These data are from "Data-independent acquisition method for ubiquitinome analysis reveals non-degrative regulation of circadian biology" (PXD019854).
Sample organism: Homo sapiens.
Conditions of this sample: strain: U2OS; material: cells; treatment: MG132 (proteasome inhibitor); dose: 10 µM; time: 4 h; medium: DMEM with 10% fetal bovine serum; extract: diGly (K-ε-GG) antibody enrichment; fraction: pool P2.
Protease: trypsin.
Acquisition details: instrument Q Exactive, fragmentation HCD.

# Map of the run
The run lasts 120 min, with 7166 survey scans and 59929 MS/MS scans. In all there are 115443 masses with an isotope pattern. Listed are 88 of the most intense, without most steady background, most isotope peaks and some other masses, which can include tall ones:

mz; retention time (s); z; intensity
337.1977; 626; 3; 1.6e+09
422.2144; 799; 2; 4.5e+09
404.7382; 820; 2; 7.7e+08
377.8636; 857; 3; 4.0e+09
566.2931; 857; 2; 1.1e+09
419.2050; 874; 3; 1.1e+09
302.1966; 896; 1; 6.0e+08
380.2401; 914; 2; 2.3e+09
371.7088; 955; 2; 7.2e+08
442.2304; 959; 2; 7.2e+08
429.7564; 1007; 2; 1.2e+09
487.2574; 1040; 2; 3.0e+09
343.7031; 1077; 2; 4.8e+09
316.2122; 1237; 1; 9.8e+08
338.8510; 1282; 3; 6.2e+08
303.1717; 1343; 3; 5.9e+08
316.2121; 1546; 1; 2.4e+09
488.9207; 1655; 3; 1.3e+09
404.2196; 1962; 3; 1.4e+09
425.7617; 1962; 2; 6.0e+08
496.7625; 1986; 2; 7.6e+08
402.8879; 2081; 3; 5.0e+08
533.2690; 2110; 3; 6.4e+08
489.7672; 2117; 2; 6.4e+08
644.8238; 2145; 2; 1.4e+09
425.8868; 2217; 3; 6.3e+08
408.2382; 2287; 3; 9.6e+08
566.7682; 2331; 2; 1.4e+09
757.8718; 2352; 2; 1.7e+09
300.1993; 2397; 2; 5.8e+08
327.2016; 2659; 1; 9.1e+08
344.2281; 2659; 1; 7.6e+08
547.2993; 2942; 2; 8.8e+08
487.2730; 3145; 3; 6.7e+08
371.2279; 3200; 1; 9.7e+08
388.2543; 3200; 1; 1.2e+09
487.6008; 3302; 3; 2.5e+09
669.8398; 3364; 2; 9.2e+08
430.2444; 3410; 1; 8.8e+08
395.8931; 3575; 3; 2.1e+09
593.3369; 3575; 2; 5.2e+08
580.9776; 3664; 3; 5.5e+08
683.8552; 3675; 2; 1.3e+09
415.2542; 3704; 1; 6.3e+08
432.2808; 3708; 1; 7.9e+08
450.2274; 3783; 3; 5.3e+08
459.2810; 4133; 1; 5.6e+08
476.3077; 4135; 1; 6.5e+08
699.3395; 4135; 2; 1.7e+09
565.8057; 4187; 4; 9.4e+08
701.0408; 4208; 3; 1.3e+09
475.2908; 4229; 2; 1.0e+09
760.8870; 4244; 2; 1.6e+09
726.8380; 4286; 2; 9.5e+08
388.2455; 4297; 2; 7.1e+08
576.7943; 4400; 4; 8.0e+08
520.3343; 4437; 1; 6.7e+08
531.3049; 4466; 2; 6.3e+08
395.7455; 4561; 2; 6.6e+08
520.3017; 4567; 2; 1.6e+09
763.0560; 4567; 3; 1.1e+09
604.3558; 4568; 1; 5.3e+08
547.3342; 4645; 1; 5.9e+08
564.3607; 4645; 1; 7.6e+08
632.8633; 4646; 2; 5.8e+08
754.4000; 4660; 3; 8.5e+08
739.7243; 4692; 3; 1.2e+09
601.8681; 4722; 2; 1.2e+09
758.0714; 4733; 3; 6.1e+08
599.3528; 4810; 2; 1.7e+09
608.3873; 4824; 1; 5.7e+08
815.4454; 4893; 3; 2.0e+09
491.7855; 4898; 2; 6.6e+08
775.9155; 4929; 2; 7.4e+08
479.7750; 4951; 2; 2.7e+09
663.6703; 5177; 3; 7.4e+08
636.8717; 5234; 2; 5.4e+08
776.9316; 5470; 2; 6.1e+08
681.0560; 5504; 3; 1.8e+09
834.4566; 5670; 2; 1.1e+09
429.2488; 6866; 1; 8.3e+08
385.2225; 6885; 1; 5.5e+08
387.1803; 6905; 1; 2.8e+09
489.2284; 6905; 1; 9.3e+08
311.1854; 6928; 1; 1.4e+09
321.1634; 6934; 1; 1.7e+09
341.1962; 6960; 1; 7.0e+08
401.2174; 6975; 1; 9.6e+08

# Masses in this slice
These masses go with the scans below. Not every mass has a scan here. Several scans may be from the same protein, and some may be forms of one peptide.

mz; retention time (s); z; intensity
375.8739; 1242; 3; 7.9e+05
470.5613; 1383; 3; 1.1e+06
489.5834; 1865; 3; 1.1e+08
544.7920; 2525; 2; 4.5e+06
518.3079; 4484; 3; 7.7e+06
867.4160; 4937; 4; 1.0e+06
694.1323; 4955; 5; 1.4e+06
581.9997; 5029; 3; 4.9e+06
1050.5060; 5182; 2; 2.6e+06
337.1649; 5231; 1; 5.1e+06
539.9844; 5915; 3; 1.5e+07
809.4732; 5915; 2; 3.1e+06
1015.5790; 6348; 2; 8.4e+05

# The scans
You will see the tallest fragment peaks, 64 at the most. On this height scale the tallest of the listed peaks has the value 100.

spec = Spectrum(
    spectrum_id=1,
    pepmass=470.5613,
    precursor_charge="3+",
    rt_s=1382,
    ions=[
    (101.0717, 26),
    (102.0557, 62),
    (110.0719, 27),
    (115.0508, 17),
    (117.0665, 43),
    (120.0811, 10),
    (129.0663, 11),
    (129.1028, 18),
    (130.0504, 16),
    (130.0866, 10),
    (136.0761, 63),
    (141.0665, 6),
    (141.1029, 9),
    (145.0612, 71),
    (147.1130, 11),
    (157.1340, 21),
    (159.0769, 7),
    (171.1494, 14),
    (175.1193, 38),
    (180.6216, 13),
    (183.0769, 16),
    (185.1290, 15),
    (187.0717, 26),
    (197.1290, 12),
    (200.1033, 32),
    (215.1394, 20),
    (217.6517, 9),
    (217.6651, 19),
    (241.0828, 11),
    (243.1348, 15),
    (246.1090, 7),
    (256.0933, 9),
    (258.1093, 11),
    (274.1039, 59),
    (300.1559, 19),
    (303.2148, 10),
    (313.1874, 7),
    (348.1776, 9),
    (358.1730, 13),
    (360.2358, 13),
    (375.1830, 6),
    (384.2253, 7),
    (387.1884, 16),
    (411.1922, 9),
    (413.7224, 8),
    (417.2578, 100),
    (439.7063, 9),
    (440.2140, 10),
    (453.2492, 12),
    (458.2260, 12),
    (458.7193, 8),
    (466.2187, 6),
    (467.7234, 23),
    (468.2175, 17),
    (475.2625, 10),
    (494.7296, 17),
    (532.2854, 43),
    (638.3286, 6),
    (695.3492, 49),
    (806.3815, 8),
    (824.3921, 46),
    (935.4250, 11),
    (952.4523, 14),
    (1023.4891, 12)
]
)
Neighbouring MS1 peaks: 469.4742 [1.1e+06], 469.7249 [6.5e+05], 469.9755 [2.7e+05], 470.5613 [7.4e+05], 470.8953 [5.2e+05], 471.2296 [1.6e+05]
Sequence: SGELAQEYDK(gg)R
Match probability: 0.99
Could also be: -
Matched peaks:
* 417.2578 = y2
* 145.0612 = b2
* 136.0761 = imm Y
* 102.0557 = imm E
* 274.1039 = b3
* 695.3492 = y4
* 824.3921 = y5
* 532.2854 = y3
* 117.0665 = a2
* 175.1193 = y1
* 200.1033 = int. AQ
* 187.0717 = int. GE
* 101.0717 = imm Q
* 467.7234 = y6-H2O 2+
* 157.1340 = int. LA-CO
* 215.1394 = int. EL-CO
* 300.1559 = int. GEL
* 468.2175 = y6-NH3 2+
* 387.1884 = b4
* 185.1290 = int. LA
* 243.1348 = int. EL
* 952.4523 = y6
* 358.1730 = int. DK(gg)
* 1023.4891 = y7
* 458.2260 = b5
* 258.1093 = int. QE
* 935.4250 = y6-NH3
* 440.2140 = b5-H2O
* 256.0933 = b3-H2O
* 348.1776 = y4 2+
* 806.3815 = y5-H2O
* 246.1090 = a3
* 159.0769 = int. GE-CO
* 313.1874 = int. LAQ

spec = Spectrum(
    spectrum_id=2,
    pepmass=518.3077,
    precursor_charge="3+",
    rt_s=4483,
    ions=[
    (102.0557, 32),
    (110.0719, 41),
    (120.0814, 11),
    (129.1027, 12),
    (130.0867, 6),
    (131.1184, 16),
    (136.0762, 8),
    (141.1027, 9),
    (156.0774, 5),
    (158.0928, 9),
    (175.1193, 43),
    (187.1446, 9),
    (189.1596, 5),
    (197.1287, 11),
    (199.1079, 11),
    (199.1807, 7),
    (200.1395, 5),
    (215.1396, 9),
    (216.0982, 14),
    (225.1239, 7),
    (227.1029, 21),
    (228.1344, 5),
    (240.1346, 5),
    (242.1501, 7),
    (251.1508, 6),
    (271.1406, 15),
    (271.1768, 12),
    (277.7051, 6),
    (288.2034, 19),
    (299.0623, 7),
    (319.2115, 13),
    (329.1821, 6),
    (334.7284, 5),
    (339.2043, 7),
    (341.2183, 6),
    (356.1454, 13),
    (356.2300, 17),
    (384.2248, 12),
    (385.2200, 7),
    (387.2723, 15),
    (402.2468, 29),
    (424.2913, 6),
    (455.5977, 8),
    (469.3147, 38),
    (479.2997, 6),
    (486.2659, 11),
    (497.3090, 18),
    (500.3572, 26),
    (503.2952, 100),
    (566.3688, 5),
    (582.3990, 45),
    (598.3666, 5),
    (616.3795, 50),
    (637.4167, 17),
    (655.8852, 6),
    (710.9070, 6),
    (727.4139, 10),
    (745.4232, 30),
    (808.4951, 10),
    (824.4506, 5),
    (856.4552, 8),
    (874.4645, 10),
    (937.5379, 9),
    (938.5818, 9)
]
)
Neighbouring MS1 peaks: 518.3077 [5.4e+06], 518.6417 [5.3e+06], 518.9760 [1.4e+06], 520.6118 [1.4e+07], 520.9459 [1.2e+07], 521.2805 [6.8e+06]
Sequence: LK(gg)ILPEEITNLR
Match probability: 0.99
Could also be: -
Matched peaks:
* 503.2952 = y4
* 616.3795 = y5
* 582.3990 = b4
* 175.1193 = y1
* 469.3147 = b3
* 102.0557 = imm E
* 745.4232 = y6
* 402.2468 = y3
* 227.1029 = int. PE
* 288.2034 = y2
* 356.2300 = b2
* 216.0982 = int. TN
* 356.1454 = int. PEE
* 271.1768 = y2-NH3
* 197.1287 = int. IT-H2O
* 486.2659 = y8 2+
* 199.1079 = int. PE-CO
* 874.4645 = y7
* 808.4951 = b6
* 727.4139 = y6-H2O
* 187.1446 = int. IT-CO
* 215.1396 = int. IT
* 937.5379 = b7
* 158.0928 = y1-NH3
* 856.4552 = y7-H2O
* 385.2200 = y3-NH3
* 339.2043 = b2-NH3
* 329.1821 = int. ITN
* 200.1395 = int. NL-CO
* 566.3688 = int. K(gg)ILP
* 598.3666 = y5-H2O
* 228.1344 = int. NL

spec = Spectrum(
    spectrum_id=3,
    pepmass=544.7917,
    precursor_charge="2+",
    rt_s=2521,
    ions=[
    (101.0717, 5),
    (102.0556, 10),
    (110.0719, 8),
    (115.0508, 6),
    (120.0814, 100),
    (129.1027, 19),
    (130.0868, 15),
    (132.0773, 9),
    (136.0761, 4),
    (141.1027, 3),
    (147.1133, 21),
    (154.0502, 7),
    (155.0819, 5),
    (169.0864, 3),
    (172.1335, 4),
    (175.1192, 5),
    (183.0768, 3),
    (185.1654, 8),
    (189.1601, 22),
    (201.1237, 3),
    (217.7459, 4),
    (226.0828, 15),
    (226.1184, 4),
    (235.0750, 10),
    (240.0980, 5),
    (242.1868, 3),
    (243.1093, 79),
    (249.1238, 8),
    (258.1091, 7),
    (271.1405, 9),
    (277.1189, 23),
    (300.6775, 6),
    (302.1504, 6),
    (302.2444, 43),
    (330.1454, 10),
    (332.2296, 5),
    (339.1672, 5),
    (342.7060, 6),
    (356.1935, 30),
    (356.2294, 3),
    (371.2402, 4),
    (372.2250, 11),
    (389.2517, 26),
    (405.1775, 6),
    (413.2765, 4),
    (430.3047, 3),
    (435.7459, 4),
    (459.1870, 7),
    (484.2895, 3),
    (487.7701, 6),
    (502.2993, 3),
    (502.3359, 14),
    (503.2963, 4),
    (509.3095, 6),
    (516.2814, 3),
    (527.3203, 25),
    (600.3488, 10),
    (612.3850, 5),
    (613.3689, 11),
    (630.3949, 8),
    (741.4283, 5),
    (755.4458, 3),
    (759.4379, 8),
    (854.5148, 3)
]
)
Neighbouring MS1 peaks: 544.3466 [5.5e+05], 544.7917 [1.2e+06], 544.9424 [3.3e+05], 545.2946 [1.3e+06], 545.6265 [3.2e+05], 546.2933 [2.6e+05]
Sequence: (pyro)-QAFEQIK(gg)K
Match probability: 0.99
Could also be: -
Matched peaks:
* 120.0814 = imm F
* 389.2517 = y2
* 147.1133 = y1
* 129.1027 = y1-H2O
* 130.0868 = y1-NH3
* 502.3359 = y3
* 372.2250 = y2-NH3
* 613.3689 = y4-NH3
* 102.0556 = imm E
* 330.1454 = b3
* 630.3949 = y4
* 759.4379 = y5
* 459.1870 = b4
* 405.1775 = int. FEQ
* 302.1504 = a3
* 101.0717 = imm Q
* 741.4283 = y5-H2O
* 612.3850 = y4-H2O
* 155.0819 = a2
* 371.2402 = y2-H2O
* 183.0768 = b2
* 484.2895 = int. QIK(gg)

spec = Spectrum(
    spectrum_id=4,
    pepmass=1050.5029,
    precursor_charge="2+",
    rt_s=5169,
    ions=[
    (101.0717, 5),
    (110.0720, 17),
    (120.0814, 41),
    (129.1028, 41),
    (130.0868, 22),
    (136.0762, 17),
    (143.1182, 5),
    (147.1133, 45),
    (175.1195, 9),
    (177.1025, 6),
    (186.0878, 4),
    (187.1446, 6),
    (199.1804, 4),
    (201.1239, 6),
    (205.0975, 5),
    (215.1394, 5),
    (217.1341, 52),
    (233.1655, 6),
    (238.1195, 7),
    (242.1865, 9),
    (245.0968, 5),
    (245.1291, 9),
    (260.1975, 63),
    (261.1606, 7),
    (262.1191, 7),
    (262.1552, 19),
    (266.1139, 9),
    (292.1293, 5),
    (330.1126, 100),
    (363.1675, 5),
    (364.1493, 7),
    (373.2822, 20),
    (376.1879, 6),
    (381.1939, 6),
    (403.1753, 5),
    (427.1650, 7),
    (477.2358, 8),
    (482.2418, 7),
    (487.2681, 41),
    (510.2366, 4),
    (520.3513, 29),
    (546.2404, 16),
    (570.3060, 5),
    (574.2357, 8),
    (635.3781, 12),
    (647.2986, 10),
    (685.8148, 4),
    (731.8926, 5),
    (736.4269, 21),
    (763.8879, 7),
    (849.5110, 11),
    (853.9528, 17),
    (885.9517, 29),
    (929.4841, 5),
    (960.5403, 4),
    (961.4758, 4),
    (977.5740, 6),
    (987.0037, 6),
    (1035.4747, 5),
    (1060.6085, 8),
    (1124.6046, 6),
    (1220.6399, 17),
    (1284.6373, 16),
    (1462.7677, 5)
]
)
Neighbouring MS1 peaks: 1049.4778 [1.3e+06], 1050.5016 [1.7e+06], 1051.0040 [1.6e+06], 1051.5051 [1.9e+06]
Sequence: not identified

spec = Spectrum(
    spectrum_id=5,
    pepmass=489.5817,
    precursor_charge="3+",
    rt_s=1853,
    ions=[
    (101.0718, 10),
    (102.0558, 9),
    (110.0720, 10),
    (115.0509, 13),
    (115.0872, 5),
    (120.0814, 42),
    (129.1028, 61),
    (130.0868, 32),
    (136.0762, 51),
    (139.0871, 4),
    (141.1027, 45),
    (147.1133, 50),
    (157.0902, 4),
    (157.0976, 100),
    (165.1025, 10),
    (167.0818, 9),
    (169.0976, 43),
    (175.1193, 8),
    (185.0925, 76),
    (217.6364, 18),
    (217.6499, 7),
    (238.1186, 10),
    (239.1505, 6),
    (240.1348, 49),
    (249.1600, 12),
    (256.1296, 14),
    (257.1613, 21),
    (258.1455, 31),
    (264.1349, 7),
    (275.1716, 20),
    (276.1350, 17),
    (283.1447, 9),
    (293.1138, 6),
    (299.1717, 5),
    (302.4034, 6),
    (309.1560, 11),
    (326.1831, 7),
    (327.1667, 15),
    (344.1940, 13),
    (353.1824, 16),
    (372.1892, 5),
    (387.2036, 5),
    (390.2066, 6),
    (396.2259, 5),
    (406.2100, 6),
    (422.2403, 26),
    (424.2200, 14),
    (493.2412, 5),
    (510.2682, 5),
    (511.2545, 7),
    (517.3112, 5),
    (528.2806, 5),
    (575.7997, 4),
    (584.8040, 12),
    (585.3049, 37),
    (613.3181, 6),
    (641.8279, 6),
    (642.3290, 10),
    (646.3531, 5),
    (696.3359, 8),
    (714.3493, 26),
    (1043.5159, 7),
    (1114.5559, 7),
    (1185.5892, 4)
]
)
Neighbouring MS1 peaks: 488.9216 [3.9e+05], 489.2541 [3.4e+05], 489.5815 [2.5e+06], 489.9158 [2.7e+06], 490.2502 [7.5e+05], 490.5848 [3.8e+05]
Sequence: PSPAASK(gg)EYFQK
Match probability: 0.99
Could also be: -
Matched peaks:
* 157.0976 = a2
* 185.0925 = b2
* 129.1028 = y1-H2O
* 136.0762 = imm Y
* 147.1133 = y1
* 240.1348 = int. PAA
* 141.1027 = int. PA-CO
* 169.0976 = int. PA
* 120.0814 = imm F
* 585.3049 = y4
* 130.0868 = y1-NH3
* 258.1455 = y2-NH3
* 422.2403 = y3
* 714.3493 = y5
* 257.1613 = y2-H2O
* 275.1716 = y2
* 276.1350 = int. FQ
* 353.1824 = b4
* 327.1667 = int. SPAA
* 424.2200 = b5
* 256.1296 = int. SPA
* 344.1940 = int. K(gg)E-CO
* 101.0718 = imm Q
* 238.1186 = int. SPA-H2O
* 102.0558 = imm E
* 167.0818 = b2-H2O
* 696.3359 = y5-H2O
* 264.1349 = b3-H2O
* 1114.5559 = y8
* 1043.5159 = y7
* 511.2545 = b6
* 406.2100 = b5-H2O
* 641.8279 = y10 2+
* 293.1138 = int. EY
* 372.1892 = int. K(gg)E
* 493.2412 = b6-H2O
* 396.2259 = a5
* 1185.5892 = y9

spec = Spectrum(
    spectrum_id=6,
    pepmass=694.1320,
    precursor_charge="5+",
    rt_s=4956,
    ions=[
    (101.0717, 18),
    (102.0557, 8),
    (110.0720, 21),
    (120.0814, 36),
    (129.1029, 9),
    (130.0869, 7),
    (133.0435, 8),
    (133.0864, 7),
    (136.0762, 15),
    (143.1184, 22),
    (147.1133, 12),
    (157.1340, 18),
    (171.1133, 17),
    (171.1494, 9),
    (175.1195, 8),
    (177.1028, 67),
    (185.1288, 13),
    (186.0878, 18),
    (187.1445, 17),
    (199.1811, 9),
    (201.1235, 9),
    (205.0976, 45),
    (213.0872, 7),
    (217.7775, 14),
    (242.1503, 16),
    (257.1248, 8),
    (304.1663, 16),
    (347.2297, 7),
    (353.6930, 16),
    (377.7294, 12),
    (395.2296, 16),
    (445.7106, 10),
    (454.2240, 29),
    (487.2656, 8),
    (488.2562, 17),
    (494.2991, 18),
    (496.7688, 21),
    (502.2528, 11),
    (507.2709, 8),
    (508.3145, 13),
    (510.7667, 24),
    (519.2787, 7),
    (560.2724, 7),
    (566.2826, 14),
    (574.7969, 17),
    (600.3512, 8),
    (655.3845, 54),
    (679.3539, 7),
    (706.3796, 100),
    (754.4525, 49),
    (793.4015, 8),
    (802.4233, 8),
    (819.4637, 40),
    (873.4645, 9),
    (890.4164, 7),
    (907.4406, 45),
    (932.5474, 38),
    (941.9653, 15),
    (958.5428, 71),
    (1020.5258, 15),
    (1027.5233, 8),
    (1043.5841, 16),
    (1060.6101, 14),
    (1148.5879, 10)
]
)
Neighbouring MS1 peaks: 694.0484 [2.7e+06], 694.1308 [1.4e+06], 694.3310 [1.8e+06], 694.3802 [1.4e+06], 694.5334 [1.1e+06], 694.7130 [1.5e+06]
Sequence: ANEFHDVNC(cam)EVVAVSVDSHFSHLAW(ox)INTPR
Match probability: 0.40
Could also be: something unlisted 0.60
Matched peaks:
* 120.0814 = imm F
* 110.0720 = imm H
* 186.0878 = b2
* 941.9653 = y16 2+
* 566.2826 = y14 3+
* 873.4645 = y7
* 600.3512 = y5
* 175.1195 = y1
* 487.2656 = y4
* 102.0557 = imm E
* 133.0435 = imm C(cam)
* 802.4233 = y6
* 679.3539 = y11 2+

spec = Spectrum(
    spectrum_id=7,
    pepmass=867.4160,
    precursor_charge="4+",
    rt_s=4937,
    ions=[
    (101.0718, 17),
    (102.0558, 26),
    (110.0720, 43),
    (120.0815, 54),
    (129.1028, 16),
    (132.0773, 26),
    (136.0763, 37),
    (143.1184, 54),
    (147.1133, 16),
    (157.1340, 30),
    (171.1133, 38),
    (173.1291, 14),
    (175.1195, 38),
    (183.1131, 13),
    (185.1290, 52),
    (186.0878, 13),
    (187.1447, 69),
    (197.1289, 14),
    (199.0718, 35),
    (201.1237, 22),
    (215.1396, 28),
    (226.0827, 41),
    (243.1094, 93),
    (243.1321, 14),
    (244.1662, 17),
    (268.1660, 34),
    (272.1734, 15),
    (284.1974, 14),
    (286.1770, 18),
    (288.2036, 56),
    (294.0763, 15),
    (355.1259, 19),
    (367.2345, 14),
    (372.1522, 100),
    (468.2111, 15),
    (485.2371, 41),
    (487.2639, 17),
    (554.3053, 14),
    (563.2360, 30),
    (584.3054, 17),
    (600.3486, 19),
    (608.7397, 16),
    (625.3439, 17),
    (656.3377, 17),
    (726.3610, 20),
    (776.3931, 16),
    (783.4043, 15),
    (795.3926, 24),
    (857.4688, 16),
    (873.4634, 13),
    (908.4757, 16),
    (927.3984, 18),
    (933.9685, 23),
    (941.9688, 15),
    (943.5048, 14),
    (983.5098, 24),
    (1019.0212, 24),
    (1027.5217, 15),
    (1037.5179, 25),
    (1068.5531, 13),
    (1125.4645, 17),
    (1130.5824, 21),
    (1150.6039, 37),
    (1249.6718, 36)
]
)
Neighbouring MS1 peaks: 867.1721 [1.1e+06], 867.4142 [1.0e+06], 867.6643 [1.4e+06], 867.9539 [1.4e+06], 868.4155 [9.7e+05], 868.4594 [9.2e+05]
Sequence: unknown

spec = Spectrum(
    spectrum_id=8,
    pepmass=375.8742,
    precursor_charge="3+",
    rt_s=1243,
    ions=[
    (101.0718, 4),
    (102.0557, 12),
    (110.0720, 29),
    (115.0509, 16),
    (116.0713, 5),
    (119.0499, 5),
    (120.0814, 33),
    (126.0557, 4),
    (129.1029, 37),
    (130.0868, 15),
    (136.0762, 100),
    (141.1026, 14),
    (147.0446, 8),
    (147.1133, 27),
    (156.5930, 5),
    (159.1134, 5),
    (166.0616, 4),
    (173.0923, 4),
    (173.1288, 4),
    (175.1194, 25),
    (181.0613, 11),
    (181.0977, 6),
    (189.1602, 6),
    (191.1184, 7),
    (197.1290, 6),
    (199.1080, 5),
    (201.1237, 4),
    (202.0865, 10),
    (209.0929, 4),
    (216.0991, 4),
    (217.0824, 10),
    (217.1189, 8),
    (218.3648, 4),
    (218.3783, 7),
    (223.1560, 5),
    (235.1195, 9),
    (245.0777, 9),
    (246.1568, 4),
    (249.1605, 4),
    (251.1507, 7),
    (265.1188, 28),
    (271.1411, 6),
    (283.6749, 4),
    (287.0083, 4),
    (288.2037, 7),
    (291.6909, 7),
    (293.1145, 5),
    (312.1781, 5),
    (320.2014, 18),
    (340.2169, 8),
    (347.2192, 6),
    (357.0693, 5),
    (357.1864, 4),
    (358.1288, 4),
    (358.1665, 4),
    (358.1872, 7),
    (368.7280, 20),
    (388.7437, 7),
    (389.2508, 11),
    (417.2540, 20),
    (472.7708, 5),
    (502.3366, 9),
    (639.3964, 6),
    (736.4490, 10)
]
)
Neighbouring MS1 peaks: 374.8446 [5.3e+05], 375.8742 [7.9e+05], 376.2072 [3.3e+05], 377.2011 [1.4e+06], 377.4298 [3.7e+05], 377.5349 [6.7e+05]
Sequence: YEPPHIK(gg)K
Match probability: 0.99
Could also be: -
Matched peaks:
* 136.0762 = imm Y
* 129.1029 = y1-H2O
* 110.0720 = imm H
* 265.1188 = a2
* 147.1133 = y1
* 417.2540 = y6 2+
* 368.7280 = y5 2+
* 320.2014 = y4 2+
* 130.0868 = y1-NH3
* 102.0557 = imm E
* 389.2508 = y2
* 736.4490 = y5
* 235.1195 = int. PH
* 502.3366 = y3
* 251.1507 = int. HI
* 639.3964 = y4
* 293.1145 = b2
* 472.7708 = y7-H2O 2+
* 223.1560 = int. HI-CO
* 246.1568 = y5 3+

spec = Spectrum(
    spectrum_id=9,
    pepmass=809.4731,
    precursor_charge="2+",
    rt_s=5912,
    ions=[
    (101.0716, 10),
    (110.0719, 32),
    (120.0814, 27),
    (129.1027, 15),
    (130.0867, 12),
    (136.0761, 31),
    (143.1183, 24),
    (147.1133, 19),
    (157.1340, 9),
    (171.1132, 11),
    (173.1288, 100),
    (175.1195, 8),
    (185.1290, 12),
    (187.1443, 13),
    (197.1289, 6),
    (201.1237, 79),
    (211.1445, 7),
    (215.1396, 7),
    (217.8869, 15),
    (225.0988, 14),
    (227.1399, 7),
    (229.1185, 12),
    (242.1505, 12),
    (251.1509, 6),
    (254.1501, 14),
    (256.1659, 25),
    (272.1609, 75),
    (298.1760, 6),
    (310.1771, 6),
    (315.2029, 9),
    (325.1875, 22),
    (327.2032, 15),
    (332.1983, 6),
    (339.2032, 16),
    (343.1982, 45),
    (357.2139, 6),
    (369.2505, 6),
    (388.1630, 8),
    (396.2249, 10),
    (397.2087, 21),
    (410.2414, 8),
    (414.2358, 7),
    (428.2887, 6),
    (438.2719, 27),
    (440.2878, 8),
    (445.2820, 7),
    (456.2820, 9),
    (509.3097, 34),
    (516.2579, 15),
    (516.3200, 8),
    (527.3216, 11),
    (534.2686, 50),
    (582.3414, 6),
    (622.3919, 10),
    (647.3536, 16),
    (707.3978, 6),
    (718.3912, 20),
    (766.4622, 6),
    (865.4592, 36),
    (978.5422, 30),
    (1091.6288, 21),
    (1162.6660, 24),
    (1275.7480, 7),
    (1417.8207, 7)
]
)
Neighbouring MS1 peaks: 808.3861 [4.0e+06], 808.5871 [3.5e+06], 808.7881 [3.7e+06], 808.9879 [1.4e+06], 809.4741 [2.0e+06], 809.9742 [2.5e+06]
Sequence: TVAALALLFAIHSYK
Match probability: 0.99
Could also be: -
Matched peaks:
* 173.1288 = a2
* 201.1237 = b2
* 272.1609 = b3
* 534.2686 = y4
* 343.1982 = b4
* 865.4592 = y7
* 509.3097 = b6-H2O
* 110.0719 = imm H
* 136.0761 = imm Y
* 978.5422 = y8
* 438.2719 = b5-H2O
* 120.0814 = imm F
* 256.1659 = int. AAL
* 143.1183 = int. VA-CO
* 1162.6660 = y10
* 325.1875 = b4-H2O
* 1091.6288 = y9
* 397.2087 = y3
* 718.3912 = y6
* 147.1133 = y1
* 647.3536 = y5
* 129.1027 = y1-H2O
* 327.2032 = int. AALA
* 516.2579 = y4-H2O
* 225.0988 = int. HS
* 254.1501 = b3-H2O
* 185.1290 = int. AL
* 130.0867 = y1-NH3
* 242.1505 = int. VAA
* 171.1132 = int. VA
* 527.3216 = b6
* 622.3919 = b7-H2O
* 315.2029 = a4
* 456.2820 = b5
* 157.1340 = int. AL-CO
* 388.1630 = int. HSY
* 445.2820 = int. ALLF
* 1275.7480 = y11
* 1417.8207 = y13
* 332.1983 = int. LFA
* 310.1771 = y2
* 369.2505 = int. ALAL
* 428.2887 = a5
* 251.1509 = int. IH

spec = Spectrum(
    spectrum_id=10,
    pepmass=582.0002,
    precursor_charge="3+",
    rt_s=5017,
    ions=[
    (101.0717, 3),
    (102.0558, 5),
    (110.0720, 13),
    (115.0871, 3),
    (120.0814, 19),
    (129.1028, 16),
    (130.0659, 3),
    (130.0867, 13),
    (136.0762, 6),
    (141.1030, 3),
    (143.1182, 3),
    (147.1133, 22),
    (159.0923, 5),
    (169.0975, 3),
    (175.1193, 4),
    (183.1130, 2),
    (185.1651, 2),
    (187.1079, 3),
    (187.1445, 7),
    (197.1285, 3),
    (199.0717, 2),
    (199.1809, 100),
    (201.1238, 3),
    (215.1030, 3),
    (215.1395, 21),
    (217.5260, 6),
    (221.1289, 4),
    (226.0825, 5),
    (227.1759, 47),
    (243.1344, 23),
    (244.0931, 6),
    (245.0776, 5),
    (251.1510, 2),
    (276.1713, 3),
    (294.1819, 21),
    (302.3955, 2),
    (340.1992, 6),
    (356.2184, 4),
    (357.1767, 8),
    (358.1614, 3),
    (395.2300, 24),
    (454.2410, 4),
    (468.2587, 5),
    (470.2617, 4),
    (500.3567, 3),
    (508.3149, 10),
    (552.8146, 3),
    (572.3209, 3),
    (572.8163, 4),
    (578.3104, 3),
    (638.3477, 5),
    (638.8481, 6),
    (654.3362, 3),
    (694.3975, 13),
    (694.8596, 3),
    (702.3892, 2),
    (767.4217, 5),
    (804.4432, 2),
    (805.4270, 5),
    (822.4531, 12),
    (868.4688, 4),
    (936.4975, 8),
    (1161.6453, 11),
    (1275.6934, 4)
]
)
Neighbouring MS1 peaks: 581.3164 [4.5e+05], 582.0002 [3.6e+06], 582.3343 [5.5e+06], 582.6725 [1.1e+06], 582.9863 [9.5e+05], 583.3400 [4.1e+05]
Sequence: ILIENPK(gg)QWLTFK
Match probability: 0.99
Could also be: -
Matched peaks:
* 199.1809 = a2
* 227.1759 = b2
* 395.2300 = y3
* 243.1344 = int. IE
* 147.1133 = y1
* 215.1395 = int. LT
* 294.1819 = y2
* 120.0814 = imm F
* 129.1028 = y1-H2O
* 130.0867 = y1-NH3
* 694.3975 = y5
* 822.4531 = y6
* 1161.6453 = y8
* 508.3149 = y4
* 357.1767 = int. IEN
* 187.1445 = int. LT-CO
* 340.1992 = int. PK(gg)
* 638.8481 = y9 2+ isotope
* 244.0931 = int. EN
* 805.4270 = y6-NH3
* 159.0923 = imm W
* 468.2587 = int. PK(gg)Q
* 226.0825 = int. EN-H2O
* 638.3477 = y9 2+
* 767.4217 = int. PK(gg)QWL
* 102.0558 = imm E
* 1275.6934 = y9
* 868.4688 = int. PK(gg)QWLT
* 454.2410 = int. NPK(gg)
* 572.8163 = y8-NH3 2+
* 470.2617 = int. LIEN
* 356.2184 = int. LIE
* 654.3362 = int. PK(gg)QW
* 572.3209 = y8-H2O 2+
* 276.1713 = y2-H2O
* 101.0717 = imm Q
* 197.1285 = int. LT-H2O
* 804.4432 = y6-H2O

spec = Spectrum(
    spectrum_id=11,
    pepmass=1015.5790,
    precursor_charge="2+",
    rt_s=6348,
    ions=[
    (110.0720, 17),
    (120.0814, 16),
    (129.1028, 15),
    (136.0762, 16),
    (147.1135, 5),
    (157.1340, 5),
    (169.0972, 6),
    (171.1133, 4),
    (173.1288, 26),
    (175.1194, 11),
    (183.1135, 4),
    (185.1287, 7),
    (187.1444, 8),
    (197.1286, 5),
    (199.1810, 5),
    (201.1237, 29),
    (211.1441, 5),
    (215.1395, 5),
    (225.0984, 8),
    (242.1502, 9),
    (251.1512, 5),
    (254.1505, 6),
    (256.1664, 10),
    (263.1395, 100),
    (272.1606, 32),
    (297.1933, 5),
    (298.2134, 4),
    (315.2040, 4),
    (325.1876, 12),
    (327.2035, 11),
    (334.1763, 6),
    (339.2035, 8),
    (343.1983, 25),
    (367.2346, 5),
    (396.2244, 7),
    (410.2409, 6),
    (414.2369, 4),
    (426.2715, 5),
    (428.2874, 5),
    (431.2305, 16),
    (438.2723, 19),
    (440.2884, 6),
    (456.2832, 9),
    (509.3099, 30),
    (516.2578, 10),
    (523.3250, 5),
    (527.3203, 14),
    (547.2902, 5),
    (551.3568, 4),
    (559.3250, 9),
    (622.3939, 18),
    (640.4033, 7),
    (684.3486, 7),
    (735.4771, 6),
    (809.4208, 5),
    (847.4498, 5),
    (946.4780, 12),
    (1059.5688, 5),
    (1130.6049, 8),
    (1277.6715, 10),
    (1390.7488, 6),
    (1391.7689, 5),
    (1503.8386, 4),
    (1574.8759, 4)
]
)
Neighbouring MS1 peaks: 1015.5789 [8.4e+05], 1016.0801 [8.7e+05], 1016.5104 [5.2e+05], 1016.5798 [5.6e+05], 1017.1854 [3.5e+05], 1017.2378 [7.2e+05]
Against scan 9, the neutral mass is about 412.21 Da heavier. Recurring here: scan 9's b2, b3, b4, b5 and b6. Shifted by that mass: scan 9's y1 to 559.3250 (y5 here), y3 to 809.4208 (y7 here), y4 to 946.4780 (y8 here), y5 to 1059.5688 (y9 here), y6 to 1130.6049 (y10 here).
Sequence: TVAALALLFAIHSYKPAPF
Match probability: 0.99
Could also be: -
Matched peaks:
* 263.1395 = y2
* 272.1606 = b3
* 509.3099 = b6-H2O
* 201.1237 = b2
* 173.1288 = a2
* 343.1983 = b4
* 438.2723 = b5-H2O
* 622.3939 = b7-H2O
* 110.0720 = imm H
* 136.0762 = imm Y
* 120.0814 = imm F
* 431.2305 = y4
* 527.3203 = b6
* 946.4780 = y8
* 325.1876 = b4-H2O
* 327.2035 = int. AALA
* 256.1664 = int. AAL
* 1277.6715 = y11
* 516.2578 = int. HSYK
* 559.3250 = y5
* 242.1502 = int. VAA
* 456.2832 = b5
* 225.0984 = int. HS
* 1130.6049 = y10
* 185.1287 = int. AL
* 640.4033 = b7
* 169.0972 = int. PA
* 254.1505 = b3-H2O
* 334.1763 = y3
* 735.4771 = b8-H2O
* 1390.7488 = y12
* 1059.5688 = y9
* 809.4208 = y7
* 428.2874 = a5
* 297.1933 = int. KPA
* 157.1340 = int. AL-CO
* 251.1512 = int. IH
* 171.1133 = int. VA
* 298.2134 = int. LAL
* 315.2040 = a4
* 1503.8386 = y13
* 183.1135 = b2-H2O
* 1574.8759 = y14

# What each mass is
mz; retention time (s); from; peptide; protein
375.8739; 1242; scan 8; YEPPHIK(gg)K; SMC1A
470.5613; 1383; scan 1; SGELAQEYDK(gg)R; SMC1A
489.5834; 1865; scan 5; PSPAASK(gg)EYFQK; PRDX3
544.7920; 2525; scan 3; (pyro)-QAFEQIK(gg)K; SMC1A
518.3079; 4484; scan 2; LK(gg)ILPEEITNLR; LRRC40
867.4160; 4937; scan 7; no label; -
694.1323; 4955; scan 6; ANEFHDVNC(cam)EVVAVSVDSHFSHLAW(ox)INTPR (only a guess); PRDX3, if the peptide is right
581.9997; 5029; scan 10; ILIENPK(gg)QWLTFK; PTER
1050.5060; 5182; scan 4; no label; -
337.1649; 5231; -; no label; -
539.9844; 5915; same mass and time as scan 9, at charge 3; TVAALALLFAIHSYK; SMC1A
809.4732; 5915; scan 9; TVAALALLFAIHSYK; SMC1A
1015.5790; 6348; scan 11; TVAALALLFAIHSYKPAPF; SMC1A

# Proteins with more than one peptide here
- Scans 1, 3, 8, 9 and 11: 5 peptides of Structural maintenance of chromosomes protein 1A (SMC1A, Q14683). These scans cover residues 161-171, 600-607, 1057-1064 and 1134-1152 of its 1233 residues.